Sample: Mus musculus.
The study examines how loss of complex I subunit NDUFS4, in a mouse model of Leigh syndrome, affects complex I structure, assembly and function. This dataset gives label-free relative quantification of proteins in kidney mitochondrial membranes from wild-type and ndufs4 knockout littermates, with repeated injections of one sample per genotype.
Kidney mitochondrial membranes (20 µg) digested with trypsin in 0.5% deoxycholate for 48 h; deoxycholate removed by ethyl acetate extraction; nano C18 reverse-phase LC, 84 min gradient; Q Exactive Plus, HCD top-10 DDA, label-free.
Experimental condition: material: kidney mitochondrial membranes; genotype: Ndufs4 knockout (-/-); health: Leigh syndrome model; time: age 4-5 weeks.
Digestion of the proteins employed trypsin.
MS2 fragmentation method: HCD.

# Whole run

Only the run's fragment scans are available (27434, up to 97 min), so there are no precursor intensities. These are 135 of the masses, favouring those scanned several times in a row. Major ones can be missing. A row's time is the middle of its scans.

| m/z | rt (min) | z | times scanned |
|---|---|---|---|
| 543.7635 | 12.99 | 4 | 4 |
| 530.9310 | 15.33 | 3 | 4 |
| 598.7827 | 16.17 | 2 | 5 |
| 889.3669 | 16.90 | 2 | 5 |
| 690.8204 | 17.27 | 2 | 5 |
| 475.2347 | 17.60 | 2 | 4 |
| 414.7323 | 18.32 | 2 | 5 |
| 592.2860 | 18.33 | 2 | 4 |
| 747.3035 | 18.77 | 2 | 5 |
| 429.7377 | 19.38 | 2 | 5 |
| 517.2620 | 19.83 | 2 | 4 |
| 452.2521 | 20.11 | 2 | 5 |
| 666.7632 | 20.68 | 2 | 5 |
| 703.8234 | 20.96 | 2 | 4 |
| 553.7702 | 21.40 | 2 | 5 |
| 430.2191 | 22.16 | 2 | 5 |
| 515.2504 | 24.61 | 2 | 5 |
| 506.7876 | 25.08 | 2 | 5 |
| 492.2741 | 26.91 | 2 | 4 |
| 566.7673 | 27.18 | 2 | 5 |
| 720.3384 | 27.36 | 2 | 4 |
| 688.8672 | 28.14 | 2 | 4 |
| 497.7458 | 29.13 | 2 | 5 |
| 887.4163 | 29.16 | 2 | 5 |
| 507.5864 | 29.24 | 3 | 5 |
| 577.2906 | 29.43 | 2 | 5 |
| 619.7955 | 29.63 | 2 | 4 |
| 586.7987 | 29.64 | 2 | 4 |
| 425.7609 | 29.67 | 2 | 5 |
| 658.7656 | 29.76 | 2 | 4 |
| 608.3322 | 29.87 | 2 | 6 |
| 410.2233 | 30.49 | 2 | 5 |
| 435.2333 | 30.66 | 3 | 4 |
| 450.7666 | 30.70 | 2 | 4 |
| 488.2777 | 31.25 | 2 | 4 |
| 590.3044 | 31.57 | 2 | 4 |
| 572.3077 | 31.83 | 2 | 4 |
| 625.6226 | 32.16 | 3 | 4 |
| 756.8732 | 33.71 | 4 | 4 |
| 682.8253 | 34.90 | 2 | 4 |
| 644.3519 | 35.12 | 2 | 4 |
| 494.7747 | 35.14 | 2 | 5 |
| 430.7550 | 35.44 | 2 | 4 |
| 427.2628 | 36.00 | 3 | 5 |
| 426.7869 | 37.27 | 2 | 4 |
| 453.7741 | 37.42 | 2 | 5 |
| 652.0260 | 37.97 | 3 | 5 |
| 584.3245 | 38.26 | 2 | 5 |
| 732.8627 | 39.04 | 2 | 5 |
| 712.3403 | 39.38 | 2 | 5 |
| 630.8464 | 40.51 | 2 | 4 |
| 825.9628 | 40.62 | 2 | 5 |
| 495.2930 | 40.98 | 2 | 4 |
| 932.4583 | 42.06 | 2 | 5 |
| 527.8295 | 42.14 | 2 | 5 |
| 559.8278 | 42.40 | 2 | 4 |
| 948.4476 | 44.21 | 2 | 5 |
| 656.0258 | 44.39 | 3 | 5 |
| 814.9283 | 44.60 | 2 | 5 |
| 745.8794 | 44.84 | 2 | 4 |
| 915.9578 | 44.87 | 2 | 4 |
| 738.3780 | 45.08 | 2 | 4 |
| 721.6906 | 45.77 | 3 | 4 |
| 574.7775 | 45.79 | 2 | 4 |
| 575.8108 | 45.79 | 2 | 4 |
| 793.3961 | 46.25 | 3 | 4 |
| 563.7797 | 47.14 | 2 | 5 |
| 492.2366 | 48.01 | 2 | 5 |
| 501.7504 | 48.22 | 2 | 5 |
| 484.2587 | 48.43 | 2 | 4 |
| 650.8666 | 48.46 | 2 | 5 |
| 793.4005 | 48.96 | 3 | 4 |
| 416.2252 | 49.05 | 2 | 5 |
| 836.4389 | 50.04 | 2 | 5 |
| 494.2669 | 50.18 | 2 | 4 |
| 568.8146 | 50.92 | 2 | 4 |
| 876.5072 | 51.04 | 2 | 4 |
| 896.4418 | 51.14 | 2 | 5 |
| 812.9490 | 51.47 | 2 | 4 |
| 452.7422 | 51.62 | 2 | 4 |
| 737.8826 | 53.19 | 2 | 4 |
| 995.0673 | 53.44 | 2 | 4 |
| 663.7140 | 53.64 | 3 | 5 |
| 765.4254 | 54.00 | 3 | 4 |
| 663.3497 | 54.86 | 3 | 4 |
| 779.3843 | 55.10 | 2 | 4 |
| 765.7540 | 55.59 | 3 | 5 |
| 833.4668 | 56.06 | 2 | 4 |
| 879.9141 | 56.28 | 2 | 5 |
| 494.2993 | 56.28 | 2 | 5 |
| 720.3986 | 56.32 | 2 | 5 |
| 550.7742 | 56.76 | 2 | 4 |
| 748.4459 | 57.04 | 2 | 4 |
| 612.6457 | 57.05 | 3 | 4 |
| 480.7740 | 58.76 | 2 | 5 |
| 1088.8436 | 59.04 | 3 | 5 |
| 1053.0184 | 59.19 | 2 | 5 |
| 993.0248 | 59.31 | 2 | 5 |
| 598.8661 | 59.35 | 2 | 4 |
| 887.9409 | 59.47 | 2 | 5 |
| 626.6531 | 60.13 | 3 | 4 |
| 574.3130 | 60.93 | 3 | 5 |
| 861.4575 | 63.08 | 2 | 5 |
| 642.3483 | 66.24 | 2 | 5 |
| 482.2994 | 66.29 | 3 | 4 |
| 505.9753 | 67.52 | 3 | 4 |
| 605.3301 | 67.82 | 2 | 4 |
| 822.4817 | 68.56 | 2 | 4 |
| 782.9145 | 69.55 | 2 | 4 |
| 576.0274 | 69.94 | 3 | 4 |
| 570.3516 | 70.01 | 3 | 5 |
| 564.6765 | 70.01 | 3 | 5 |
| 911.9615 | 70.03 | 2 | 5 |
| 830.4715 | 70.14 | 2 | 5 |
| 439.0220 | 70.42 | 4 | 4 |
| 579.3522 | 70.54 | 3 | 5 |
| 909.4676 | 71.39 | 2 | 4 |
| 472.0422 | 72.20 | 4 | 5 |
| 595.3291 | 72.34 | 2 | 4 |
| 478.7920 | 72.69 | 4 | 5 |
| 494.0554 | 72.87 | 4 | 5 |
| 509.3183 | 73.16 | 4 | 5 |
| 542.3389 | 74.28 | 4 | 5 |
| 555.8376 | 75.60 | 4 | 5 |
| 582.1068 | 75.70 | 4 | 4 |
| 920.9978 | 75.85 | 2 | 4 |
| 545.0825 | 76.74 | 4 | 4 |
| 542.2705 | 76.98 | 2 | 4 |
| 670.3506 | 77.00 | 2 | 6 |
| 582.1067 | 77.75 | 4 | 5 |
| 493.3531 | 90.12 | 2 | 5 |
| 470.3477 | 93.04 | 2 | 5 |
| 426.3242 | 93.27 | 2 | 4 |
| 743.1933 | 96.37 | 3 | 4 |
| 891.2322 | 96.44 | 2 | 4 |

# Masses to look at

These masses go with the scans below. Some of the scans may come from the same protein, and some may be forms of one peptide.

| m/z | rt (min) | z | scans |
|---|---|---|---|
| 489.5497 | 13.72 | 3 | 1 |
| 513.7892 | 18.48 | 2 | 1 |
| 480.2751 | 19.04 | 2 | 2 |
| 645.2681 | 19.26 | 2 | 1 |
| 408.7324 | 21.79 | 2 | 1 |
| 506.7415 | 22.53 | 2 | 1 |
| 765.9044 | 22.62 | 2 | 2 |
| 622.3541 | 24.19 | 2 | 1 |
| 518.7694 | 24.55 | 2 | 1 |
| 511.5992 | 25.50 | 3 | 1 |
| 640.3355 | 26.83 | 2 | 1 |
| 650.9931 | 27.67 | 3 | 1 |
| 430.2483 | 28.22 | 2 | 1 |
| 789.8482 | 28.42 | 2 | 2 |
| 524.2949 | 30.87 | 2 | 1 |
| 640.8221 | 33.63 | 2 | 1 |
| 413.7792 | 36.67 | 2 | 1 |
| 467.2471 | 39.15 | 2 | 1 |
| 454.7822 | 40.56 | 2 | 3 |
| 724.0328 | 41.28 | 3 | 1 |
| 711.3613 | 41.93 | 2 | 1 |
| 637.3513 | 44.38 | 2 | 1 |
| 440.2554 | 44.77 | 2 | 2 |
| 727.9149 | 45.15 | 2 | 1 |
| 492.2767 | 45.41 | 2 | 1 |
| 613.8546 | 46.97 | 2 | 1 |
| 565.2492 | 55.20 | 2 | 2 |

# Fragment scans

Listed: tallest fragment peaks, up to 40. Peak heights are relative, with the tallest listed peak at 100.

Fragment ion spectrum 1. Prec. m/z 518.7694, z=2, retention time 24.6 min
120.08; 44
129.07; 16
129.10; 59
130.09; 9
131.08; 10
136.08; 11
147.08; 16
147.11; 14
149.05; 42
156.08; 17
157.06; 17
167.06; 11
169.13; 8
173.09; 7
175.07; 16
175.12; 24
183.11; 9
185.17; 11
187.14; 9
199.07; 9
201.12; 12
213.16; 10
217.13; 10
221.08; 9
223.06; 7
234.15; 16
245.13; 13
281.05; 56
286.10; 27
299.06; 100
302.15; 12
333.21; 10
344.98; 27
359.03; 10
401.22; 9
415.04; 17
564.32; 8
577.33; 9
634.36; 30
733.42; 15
Interpreted peaks: 129.10 -> y1-H2O; 120.08 -> imm(F); 634.36 -> y6; 286.10 -> b3-H2O; 157.06 -> b2-H2O; 147.08 -> a2; 175.07 -> b2; 234.15 -> y2; 733.42 -> y7; 147.11 -> y1; 302.15 -> int(GPF); 333.21 -> y3; 130.09 -> y1-NH3; 401.22 -> int(VGPF); 577.33 -> y5
Match: SSEVGPFVSK
P(correct): 99%

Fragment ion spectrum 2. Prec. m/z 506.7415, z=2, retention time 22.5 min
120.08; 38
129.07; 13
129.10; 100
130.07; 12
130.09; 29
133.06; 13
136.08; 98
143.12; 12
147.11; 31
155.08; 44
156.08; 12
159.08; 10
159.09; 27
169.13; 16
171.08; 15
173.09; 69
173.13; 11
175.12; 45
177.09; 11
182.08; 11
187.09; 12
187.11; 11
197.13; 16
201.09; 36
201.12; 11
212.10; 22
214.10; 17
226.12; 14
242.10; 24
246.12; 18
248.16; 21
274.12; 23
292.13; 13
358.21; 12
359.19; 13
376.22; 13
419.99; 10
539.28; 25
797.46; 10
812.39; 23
Interpreted peaks: 129.10 -> y1-H2O; 136.08 -> imm(Y); 173.09 -> a2; 201.09 -> b2; 147.11 -> y1; 130.09 -> y1-NH3; 159.09 -> imm(W); 539.28 -> y4; 812.39 -> y6; 274.12 -> int(SW); 248.16 -> y2; 246.12 -> int(SW-CO); 376.22 -> y3; 359.19 -> y3-NH3; 292.13 -> int(YQ); 358.21 -> y3-H2O
Match: AESWYQTK
P(correct): 99%

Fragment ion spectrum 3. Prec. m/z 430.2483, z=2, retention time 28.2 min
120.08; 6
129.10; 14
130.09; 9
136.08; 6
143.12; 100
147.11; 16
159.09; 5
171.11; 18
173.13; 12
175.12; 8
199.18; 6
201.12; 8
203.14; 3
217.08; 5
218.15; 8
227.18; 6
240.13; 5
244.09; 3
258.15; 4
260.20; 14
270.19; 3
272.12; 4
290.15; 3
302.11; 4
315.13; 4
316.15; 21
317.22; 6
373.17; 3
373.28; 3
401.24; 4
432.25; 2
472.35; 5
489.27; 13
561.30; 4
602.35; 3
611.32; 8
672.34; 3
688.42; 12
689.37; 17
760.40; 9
Interpreted peaks: 143.12 -> a2; 171.11 -> b2; 689.37 -> y7; 147.11 -> y1; 129.10 -> y1-H2O; 489.27 -> y5; 130.09 -> y1-NH3; 218.15 -> y2; 201.12 -> y2-NH3; 317.22 -> y3; 240.13 -> b3-H2O; 258.15 -> b3; 272.12 -> int(GDV); 602.35 -> y6; 373.17 -> int(SIGD); 432.25 -> y4
Match: GLSIGDVAK
P(correct): 95%

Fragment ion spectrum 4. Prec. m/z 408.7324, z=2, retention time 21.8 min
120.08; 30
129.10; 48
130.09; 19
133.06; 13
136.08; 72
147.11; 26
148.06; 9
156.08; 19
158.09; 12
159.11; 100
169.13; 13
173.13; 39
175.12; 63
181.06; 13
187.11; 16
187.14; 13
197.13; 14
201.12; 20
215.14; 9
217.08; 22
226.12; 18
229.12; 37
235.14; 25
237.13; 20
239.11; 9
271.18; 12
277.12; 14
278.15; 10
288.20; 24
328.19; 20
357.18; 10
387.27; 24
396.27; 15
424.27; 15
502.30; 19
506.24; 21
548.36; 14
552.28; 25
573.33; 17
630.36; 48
Interpreted peaks: 159.11 -> a2; 175.12 -> y1; 630.36 -> y5; 288.20 -> y2; 387.27 -> y3; 328.19 -> int(DVL); 502.30 -> y4; 187.11 -> b2; 271.18 -> y2-NH3; 158.09 -> y1-NH3
Match: SVQDVLR
P(correct): 98%

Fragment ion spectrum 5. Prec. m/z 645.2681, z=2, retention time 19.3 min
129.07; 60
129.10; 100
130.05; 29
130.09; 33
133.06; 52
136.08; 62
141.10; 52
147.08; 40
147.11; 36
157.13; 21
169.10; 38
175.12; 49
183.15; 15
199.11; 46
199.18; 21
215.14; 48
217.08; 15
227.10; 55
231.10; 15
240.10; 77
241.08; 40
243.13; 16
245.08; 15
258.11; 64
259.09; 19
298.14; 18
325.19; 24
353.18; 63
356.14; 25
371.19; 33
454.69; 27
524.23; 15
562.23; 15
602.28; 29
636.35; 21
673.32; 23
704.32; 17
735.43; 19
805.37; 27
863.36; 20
Interpreted peaks: 136.08 -> imm(Y); 141.10 -> a2; 169.10 -> b2; 130.05 -> y1-H2O; 863.36 -> y7; 298.14 -> b3; 562.23 -> y4
Match: APEEVSDHNYE
P(correct): 70%

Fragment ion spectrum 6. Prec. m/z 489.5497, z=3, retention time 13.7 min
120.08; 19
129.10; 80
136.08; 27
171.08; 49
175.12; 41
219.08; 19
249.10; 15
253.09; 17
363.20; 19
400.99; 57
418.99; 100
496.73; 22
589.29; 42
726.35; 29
Interpreted peaks: 589.29 -> y5; 175.12 -> y1; 726.35 -> y6; 496.73 -> y8^2; 363.20 -> y3; 219.08 -> a2
Match: DMIDHEHPESTR
P(correct): 90%

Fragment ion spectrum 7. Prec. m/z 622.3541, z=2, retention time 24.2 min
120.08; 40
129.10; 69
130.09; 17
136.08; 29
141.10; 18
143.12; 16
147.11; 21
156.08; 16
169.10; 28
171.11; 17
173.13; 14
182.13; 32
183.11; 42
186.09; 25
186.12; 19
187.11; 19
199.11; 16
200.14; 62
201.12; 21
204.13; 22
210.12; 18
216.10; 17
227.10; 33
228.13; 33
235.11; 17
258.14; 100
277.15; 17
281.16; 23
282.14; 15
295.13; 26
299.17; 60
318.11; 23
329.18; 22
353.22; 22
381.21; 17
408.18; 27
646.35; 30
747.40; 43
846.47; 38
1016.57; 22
Interpreted peaks: 258.14 -> int(VTG); 129.10 -> y1-H2O; 200.14 -> a2; 299.17 -> b3; 747.40 -> y9; 846.47 -> y10; 228.13 -> b2; 646.35 -> y8; 281.16 -> b3-H2O; 204.13 -> y2; 1016.57 -> y12; 329.18 -> int(GTGI); 147.11 -> y1; 187.11 -> y2-NH3; 186.12 -> y2-H2O; 210.12 -> b2-H2O; 216.10 -> int(TGG); 130.09 -> y1-NH3; 381.21 -> b4-NH3; 282.14 -> b3-NH3
Match: QVAVVTGGGTGIGK
P(correct): 99%

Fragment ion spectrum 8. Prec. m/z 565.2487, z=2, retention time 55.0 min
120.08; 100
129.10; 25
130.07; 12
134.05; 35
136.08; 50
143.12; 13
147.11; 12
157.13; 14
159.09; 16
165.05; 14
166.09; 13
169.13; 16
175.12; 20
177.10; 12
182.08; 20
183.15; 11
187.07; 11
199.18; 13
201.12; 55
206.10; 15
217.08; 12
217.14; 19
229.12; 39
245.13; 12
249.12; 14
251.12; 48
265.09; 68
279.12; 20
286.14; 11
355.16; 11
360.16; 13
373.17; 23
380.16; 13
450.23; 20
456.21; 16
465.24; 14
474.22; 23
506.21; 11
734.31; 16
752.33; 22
Interpreted peaks: 120.08 -> imm(F); 265.09 -> y2; 251.12 -> a2; 134.05 -> y1; 373.17 -> int(SGID); 752.33 -> b7; 279.12 -> b2; 734.31 -> b7-H2O; 380.16 -> b3; 360.16 -> y3-H2O; 286.14 -> int(GID); 506.21 -> b5-H2O
Match: MFTSGIDLMD
P(correct): 99%

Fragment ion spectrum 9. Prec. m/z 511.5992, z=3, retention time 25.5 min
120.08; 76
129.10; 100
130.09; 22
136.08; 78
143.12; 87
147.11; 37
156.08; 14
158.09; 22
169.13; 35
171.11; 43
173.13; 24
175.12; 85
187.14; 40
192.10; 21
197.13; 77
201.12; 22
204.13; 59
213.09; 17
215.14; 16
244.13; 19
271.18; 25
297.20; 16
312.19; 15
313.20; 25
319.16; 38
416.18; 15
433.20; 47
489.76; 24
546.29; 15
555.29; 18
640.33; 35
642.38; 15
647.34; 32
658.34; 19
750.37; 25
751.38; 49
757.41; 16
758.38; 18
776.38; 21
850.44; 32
Interpreted peaks: 129.10 -> y1-H2O; 204.13 -> y2; 433.20 -> y4; 319.16 -> y3; 147.11 -> y1; 640.33 -> b6-H2O; 647.34 -> y6; 130.09 -> y1-NH3; 776.38 -> y7; 658.34 -> b6; 244.13 -> b2; 757.41 -> b7; 546.29 -> y5; 416.18 -> y4-NH3
Match: KDEIATVETINN(+0.98)GK
P(correct): 99%

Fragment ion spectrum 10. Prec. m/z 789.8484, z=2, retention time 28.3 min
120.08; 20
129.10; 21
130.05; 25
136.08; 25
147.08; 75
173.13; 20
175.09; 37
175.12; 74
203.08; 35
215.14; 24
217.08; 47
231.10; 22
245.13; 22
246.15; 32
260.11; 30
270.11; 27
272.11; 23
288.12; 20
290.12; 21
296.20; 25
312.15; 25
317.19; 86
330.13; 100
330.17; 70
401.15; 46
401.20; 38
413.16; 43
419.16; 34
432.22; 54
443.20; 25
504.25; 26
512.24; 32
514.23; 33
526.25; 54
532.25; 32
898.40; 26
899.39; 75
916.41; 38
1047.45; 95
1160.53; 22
Interpreted peaks: 1047.45 -> y10; 317.19 -> y3; 899.39 -> y9-NH3; 175.12 -> y1; 330.17 -> int(SEL); 432.22 -> y4; 217.08 -> int(SE); 401.15 -> b4-H2O; 916.41 -> y9; 401.20 -> int(ASEL); 175.09 -> a2; 203.08 -> b2; 419.16 -> b4; 514.23 -> b5-H2O; 532.25 -> b5; 246.15 -> y2; 260.11 -> int(MQ); 270.11 -> int(ASE-H2O); 504.25 -> a5; 898.40 -> y9-H2O; 312.15 -> int(SEL-H2O); 272.11 -> b3-H2O; 1160.53 -> y11; 245.13 -> int(LM); 290.12 -> b3; 288.12 -> int(ASE)
Match: MASELMQPSGDDAAR
P(correct): 99%

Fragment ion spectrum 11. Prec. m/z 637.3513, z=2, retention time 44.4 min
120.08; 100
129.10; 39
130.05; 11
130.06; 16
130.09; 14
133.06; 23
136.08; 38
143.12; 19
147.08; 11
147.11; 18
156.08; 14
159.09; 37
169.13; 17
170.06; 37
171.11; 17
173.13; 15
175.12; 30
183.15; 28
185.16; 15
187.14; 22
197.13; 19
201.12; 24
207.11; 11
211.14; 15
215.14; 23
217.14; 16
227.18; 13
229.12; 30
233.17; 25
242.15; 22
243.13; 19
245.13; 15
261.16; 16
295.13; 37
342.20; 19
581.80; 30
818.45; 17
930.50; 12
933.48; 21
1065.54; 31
Interpreted peaks: 175.12 -> y1; 242.15 -> b3; 933.48 -> y8; 818.45 -> y7
Match: GAIVDQMTLGLR
P(correct): 70%

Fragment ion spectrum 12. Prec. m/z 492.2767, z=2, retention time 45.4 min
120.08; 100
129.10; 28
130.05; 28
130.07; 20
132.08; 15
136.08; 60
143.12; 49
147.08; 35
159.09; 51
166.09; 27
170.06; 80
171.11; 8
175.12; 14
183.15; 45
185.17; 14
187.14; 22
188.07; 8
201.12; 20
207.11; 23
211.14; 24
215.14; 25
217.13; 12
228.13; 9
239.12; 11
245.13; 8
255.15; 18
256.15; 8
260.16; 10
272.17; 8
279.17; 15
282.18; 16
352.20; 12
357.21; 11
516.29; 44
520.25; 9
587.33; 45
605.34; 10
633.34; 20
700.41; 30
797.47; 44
Interpreted peaks: 120.08 -> imm(F); 159.09 -> imm(W); 587.33 -> y5; 516.29 -> y4; 797.47 -> y7; 700.41 -> y6; 255.15 -> y2-NH3; 282.18 -> int(PIA); 175.12 -> y1; 272.17 -> y2; 256.15 -> a2
Match: WPIAPFPR
P(correct): 99%

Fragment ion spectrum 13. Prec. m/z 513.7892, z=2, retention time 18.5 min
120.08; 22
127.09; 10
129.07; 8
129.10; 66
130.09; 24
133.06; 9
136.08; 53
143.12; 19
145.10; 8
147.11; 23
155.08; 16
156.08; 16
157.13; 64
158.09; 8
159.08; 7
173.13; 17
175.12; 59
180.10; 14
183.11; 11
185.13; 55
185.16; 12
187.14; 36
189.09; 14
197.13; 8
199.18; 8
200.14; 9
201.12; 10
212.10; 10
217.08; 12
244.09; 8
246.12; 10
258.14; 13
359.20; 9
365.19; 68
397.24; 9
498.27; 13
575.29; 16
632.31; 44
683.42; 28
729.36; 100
Interpreted peaks: 729.36 -> y8; 365.19 -> y8^2; 157.13 -> a2; 175.12 -> y1; 185.13 -> b2; 632.31 -> y7; 575.29 -> y6; 155.08 -> int(PG); 127.09 -> int(PG-CO); 212.10 -> int(PGG); 158.09 -> y1-NH3; 159.08 -> int(GT)
Match: AIIPGGGGTQR
P(correct): 99%

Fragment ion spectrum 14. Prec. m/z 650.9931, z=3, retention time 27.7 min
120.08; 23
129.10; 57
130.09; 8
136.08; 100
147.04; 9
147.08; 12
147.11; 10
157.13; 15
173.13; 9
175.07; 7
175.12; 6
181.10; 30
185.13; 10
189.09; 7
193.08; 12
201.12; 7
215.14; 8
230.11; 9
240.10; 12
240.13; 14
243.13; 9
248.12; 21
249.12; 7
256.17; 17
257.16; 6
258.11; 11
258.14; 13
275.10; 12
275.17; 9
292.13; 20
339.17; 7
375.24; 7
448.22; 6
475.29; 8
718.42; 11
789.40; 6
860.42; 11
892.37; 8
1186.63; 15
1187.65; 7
Interpreted peaks: 136.08 -> imm(Y); 129.10 -> y1-H2O; 292.13 -> b2; 1186.63 -> y11; 258.14 -> y2-NH3; 275.10 -> b2-NH3; 147.11 -> y1; 275.17 -> y2; 475.29 -> y4; 130.09 -> y1-NH3; 257.16 -> y2-H2O
Match: YQESEKPEELGSVTVQK
P(correct): 90%

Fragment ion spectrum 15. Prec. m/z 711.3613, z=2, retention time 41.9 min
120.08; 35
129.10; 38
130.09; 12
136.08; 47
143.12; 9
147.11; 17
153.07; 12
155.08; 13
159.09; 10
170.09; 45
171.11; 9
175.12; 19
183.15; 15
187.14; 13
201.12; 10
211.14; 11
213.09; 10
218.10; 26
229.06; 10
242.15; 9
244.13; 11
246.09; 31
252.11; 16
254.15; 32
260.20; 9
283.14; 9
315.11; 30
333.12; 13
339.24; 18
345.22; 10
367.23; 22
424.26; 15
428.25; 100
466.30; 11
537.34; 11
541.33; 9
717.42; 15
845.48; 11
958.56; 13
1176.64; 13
Interpreted peaks: 129.10 -> y1-H2O; 246.09 -> b2; 315.11 -> b3-H2O; 218.10 -> a2; 147.11 -> y1; 717.42 -> y6; 1176.64 -> y10; 333.12 -> b3; 958.56 -> y8; 130.09 -> y1-NH3; 845.48 -> y7; 229.06 -> b2-NH3; 260.20 -> y2
Match: NMSMLQTQDIIK
P(correct): 99%

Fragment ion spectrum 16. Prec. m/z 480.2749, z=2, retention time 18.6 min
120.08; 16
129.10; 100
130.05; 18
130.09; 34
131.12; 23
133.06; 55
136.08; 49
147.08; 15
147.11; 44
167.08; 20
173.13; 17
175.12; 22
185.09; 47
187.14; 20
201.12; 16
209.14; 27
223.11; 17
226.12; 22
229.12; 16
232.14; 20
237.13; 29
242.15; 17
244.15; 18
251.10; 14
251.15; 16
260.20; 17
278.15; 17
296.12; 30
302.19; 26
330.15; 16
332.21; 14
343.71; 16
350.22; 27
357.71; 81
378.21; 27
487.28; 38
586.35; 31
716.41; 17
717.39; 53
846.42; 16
Interpreted peaks: 357.71 -> b6^2; 133.06 -> y1; 487.28 -> b4; 586.35 -> b5; 237.13 -> b2; 350.22 -> b3; 209.14 -> a2; 244.15 -> b4^2; 229.12 -> y2-NH3; 332.21 -> b3-H2O
Match: HVLHVQLN
P(correct): 98%

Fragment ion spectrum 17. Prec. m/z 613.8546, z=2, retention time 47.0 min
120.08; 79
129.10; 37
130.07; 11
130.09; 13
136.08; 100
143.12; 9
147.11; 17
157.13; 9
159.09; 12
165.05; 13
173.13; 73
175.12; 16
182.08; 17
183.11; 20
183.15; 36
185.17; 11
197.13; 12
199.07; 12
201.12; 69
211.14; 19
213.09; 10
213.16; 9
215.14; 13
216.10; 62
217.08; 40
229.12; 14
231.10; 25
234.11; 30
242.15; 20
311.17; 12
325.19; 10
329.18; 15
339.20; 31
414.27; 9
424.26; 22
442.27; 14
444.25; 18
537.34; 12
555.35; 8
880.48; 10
Interpreted peaks: 173.13 -> a2; 201.12 -> b2; 216.10 -> y2-H2O; 217.08 -> y2-NH3; 183.15 -> int(PI-CO); 339.20 -> int(PIQ); 234.11 -> y2; 424.26 -> b5-H2O; 183.11 -> b2-H2O; 242.15 -> int(IQ); 211.14 -> int(PI); 444.25 -> y4; 329.18 -> b4; 229.12 -> int(VE); 442.27 -> b5; 311.17 -> b4-H2O; 537.34 -> b6-H2O; 185.17 -> int(IV-CO); 213.16 -> int(IV); 414.27 -> a5; 555.35 -> b6
Match: TVAGIIVEPIQS
P(correct): 99%

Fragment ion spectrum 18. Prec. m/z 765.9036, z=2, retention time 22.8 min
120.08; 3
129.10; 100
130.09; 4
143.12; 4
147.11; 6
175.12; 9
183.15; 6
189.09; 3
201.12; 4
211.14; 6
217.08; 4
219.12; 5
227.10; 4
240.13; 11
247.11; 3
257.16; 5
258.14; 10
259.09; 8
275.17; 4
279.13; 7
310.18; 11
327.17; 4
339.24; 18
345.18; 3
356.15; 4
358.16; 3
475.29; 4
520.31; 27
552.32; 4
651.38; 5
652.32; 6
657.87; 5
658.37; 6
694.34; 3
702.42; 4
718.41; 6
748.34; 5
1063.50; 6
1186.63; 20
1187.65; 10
Relative to scan 14, this peptide measures about 420.16 Da lighter. Shared peaks include scan 14's y1, y2, y4 and y11.
Interpreted peaks: 129.10 -> y1-H2O; 1186.63 -> y11; 258.14 -> y2-NH3; 147.11 -> y1; 718.41 -> y7; 658.37 -> y12^2 isotope; 257.16 -> y2-H2O; 657.87 -> y12^2; 275.17 -> y2; 356.15 -> int(PEE); 217.08 -> b2; 475.29 -> y4; 327.17 -> b3-H2O; 130.09 -> y1-NH3; 189.09 -> a2; 345.18 -> b3
Match: SEKPEELGSVTVQK
P(correct): 90%

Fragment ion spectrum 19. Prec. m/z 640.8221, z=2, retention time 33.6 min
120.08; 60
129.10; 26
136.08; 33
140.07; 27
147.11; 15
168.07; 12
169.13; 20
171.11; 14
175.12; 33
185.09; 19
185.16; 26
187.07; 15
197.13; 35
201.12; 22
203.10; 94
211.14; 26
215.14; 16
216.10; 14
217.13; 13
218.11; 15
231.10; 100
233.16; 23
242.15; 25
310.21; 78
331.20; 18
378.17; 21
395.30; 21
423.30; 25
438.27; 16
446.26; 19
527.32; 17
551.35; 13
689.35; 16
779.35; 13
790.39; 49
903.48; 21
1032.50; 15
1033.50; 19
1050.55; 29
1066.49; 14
Interpreted peaks: 231.10 -> b2; 203.10 -> a2; 120.08 -> imm(F); 790.39 -> y7; 197.13 -> int(LT-H2O); 1050.55 -> y9; 129.10 -> y1-H2O; 378.17 -> b3; 903.48 -> y8; 446.26 -> y4; 689.35 -> y6; 215.14 -> int(LT); 147.11 -> y1; 187.07 -> int(EG); 171.11 -> int(GL); 216.10 -> int(TN)
Match: TEFLTNEGLEK
P(correct): 99%

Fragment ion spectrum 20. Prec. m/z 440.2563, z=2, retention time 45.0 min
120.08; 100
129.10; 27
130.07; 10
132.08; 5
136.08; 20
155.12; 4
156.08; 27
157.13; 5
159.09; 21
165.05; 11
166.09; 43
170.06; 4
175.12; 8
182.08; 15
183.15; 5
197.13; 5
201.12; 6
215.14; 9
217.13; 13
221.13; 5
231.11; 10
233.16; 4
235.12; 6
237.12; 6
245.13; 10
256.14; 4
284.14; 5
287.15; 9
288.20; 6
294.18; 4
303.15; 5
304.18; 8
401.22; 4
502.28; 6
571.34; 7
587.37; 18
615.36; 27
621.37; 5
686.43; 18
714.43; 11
Interpreted peaks: 120.08 -> imm(F); 166.09 -> y1; 615.36 -> b5; 686.43 -> a6; 587.37 -> a5; 714.43 -> b6; 287.15 -> b2-NH3; 304.18 -> b2; 502.28 -> b4
Match: FRPTLVF
P(correct): 95%

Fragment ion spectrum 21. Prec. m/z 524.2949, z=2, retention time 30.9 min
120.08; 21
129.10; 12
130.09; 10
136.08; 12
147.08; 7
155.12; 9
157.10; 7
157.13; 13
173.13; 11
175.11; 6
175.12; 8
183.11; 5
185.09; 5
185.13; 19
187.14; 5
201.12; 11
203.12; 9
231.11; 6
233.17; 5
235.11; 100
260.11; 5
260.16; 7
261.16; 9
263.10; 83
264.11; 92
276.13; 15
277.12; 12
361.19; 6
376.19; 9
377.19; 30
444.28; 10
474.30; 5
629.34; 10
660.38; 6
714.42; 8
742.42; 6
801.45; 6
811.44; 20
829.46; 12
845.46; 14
Interpreted peaks: nothing assigned
Match: unassigned

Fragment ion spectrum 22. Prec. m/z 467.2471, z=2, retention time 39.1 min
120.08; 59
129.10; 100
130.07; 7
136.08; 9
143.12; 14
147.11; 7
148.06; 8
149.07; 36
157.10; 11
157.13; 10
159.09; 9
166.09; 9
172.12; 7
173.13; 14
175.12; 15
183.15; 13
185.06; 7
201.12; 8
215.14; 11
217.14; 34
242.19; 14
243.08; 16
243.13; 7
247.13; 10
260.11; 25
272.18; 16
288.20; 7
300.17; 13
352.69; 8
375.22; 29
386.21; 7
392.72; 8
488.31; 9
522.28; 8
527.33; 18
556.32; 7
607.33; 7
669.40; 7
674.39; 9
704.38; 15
Interpreted peaks: 375.22 -> y3; 260.11 -> b2; 243.08 -> b2-NH3; 247.13 -> y2; 488.31 -> y4; 674.39 -> y5; 159.09 -> imm(W); 392.72 -> y6-H2O^2; 148.06 -> y1
Match: MQWLKVE
P(correct): 99%

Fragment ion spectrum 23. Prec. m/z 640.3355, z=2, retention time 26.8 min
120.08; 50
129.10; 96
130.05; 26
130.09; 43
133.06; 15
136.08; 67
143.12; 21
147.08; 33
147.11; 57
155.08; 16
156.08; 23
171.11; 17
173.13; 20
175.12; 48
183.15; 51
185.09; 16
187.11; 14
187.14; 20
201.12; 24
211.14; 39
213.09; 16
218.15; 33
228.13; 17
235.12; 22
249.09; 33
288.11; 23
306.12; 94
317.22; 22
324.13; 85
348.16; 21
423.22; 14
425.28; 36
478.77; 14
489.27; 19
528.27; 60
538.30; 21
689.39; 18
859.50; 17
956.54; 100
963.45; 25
Compared with scan 3, this peptide measures about 420.17 Da heavier. The peaks in common include that scan's y1, y2, y3, y5 and y7.
Interpreted peaks: 956.54 -> y10; 129.10 -> y1-H2O; 306.12 -> b3-H2O; 324.13 -> b3; 147.11 -> y1; 130.09 -> y1-NH3; 218.15 -> y2; 963.45 -> b10; 201.12 -> y2-NH3; 235.12 -> int(HP); 317.22 -> y3; 538.30 -> y11-H2O^2; 143.12 -> int(GL-CO); 489.27 -> y5; 689.39 -> y7; 859.50 -> y9; 171.11 -> int(GL); 155.08 -> int(PG); 478.77 -> y10^2
Match: GEHPGLSIGDVAK
P(correct): 99%

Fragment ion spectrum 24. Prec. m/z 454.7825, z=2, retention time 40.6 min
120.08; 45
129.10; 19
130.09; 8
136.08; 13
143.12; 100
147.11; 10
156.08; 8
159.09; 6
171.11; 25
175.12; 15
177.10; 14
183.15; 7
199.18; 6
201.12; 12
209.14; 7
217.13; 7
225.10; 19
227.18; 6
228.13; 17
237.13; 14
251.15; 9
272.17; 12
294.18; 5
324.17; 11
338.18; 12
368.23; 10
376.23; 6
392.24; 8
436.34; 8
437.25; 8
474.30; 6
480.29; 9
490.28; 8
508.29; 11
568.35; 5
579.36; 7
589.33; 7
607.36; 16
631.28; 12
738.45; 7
Interpreted peaks: 143.12 -> a2; 171.11 -> b2; 228.13 -> b3; 338.18 -> int(ISH); 324.17 -> int(SHV); 368.23 -> y3; 437.25 -> y4-H2O; 738.45 -> y7; 568.35 -> y5
Match: AVGLISHVL
P(correct): 95%

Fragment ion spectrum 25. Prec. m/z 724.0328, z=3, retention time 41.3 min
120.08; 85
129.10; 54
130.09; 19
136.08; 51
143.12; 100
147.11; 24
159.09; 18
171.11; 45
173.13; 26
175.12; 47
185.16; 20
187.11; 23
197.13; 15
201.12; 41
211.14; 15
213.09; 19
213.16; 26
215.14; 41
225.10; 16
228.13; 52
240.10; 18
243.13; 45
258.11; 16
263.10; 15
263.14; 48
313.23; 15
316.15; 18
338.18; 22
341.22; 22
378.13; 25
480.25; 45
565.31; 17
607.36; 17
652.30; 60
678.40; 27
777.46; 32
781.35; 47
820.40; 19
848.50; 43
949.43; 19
Interpreted peaks: 143.12 -> a2; 652.30 -> y6; 228.13 -> b3; 136.08 -> imm(Y); 781.35 -> y7; 175.12 -> y1; 480.25 -> y4; 243.13 -> int(LE); 171.11 -> b2; 201.12 -> int(IS); 215.14 -> int(LE-CO); 777.46 -> b8; 678.40 -> b7; 173.13 -> int(IS-CO); 213.16 -> int(VL); 338.18 -> y2; 341.22 -> b4; 185.16 -> int(VL-CO); 240.10 -> int(EQ-H2O); 225.10 -> int(SH); 258.11 -> int(EQ); 313.23 -> a4
Match: AVGLISHVLEQNQEGDAAYR
P(correct): 99%

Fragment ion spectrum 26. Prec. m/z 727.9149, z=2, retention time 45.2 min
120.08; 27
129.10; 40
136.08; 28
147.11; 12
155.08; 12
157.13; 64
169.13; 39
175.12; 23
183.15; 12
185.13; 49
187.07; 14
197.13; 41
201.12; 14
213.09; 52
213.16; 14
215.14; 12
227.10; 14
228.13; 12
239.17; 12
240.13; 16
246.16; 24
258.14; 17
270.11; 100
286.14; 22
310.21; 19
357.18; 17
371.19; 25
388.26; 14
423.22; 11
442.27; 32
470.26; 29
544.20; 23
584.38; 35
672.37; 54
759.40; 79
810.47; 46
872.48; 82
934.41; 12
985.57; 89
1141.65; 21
Interpreted peaks: 985.57 -> y9; 872.48 -> y8; 759.40 -> y7; 157.13 -> a2; 672.37 -> y6; 185.13 -> b2; 442.27 -> a5; 470.26 -> b5; 371.19 -> b4; 246.16 -> y2; 175.12 -> y1; 286.14 -> int(EGV); 1141.65 -> y11; 213.16 -> int(VI); 201.12 -> int(LS); 187.07 -> int(EG)
Match: ALEGVILSPSLEAR
P(correct): 99%

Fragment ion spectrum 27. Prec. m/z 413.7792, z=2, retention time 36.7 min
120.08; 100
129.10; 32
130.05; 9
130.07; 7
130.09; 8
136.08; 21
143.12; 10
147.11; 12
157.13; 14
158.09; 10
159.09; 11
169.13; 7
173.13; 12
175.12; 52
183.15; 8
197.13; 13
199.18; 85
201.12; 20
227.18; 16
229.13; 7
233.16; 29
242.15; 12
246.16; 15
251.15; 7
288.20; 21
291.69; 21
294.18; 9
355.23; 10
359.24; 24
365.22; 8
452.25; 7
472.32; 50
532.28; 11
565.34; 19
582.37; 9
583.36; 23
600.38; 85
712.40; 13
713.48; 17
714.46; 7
Interpreted peaks: 600.38 -> y5; 199.18 -> a2; 175.12 -> y1; 472.32 -> y4; 359.24 -> y3; 583.36 -> y5-NH3; 227.18 -> b2; 246.16 -> y2; 242.15 -> int(LQ); 158.09 -> y1-NH3; 355.23 -> b3; 229.13 -> y2-NH3
Match: LLQLLAR
P(correct): 85%

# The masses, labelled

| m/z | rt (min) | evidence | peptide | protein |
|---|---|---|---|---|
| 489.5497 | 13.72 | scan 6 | DMIDHEHPESTR | Sptbn2 |
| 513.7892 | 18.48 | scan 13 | AIIPGGGGTQR | Auh |
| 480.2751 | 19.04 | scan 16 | HVLHVQLN | Ech1 |
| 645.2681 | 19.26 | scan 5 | APEEVSDHNYE (uncertain) | Ech1, if the peptide is right |
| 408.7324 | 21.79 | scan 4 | SVQDVLR | Amt |
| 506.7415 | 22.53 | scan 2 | AESWYQTK | KRT6B of Homo sapiens (or a close relative), a contaminant |
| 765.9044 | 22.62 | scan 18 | SEKPEELGSVTVQK | Mtch2 |
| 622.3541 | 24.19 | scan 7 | QVAVVTGGGTGIGK | Pecr |
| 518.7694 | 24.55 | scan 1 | SSEVGPFVSK | Auh |
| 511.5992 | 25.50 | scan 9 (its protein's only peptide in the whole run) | KDEIATVETINN(+0.98)GK | Aldh9a1 (rests on one peptide) |
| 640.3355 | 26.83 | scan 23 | GEHPGLSIGDVAK | Hmgb1 |
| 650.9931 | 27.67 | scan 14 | YQESEKPEELGSVTVQK | Mtch2 |
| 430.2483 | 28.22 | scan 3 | GLSIGDVAK | Hmgb1 (or a close relative) |
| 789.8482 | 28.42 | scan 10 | MASELMQPSGDDAAR | Ech1 |
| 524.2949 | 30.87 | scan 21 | unknown | - |
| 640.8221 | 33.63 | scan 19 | TEFLTNEGLEK | Mpst |
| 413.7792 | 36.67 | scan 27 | LLQLLAR | - |
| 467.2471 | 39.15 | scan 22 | MQWLKVE | Atad3a |
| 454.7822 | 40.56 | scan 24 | AVGLISHVL | Auh |
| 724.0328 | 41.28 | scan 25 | AVGLISHVLEQNQEGDAAYR | Auh |
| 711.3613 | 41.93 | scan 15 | NMSMLQTQDIIK | Ech1 |
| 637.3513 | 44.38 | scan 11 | GAIVDQMTLGLR (uncertain) | Man2b1, if the peptide is right |
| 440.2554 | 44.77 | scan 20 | FRPTLVF | Abat |
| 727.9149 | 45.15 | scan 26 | ALEGVILSPSLEAR | Atad3a |
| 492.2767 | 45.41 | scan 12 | WPIAPFPR | Abat |
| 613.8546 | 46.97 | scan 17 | TVAGIIVEPIQS | Abat |
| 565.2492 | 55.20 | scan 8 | MFTSGIDLMD | Ech1 |

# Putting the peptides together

- Scans 1, 13, 24 and 25: 4 peptides of Methylglutaconyl-CoA hydratase, mitochondrial (Auh, Q9JLZ3). These scans cover residues 126-135, 188-198 and 225-244 of its 314 residues.
- Scans 3 and 23: 2 peptides of High mobility group protein B1 (Hmgb1, P63158). These scans cover residues 115-127 of its 215 residues. 1 of the peptides could also come from a close relative.
- Scans 8, 10, 15 and 16: 4 peptides of Delta(3,5)-Delta(2,4)-dienoyl-CoA isomerase, mitochondrial (Ech1, O35459). These scans cover residues 65-72, 112-136 and 297-308 of its 327 residues. Scan 5 may belong here too.
- Scans 12, 17 and 20: 3 peptides of 4-aminobutyrate aminotransferase, mitochondrial (Abat, P61922). These scans cover residues 243-250, 286-297 and 474-480 of its 500 residues.
- Scans 14 and 18: 2 peptides of Mitochondrial carrier homolog 2 (Mtch2, Q791V5). These scans cover residues 95-111 of its 303 residues.
- Scans 22 and 26: 2 peptides of ATPase family AAA domain-containing protein 3A (Atad3a, Q925I1). These scans cover residues 313-326 and 568-574 of its 591 residues.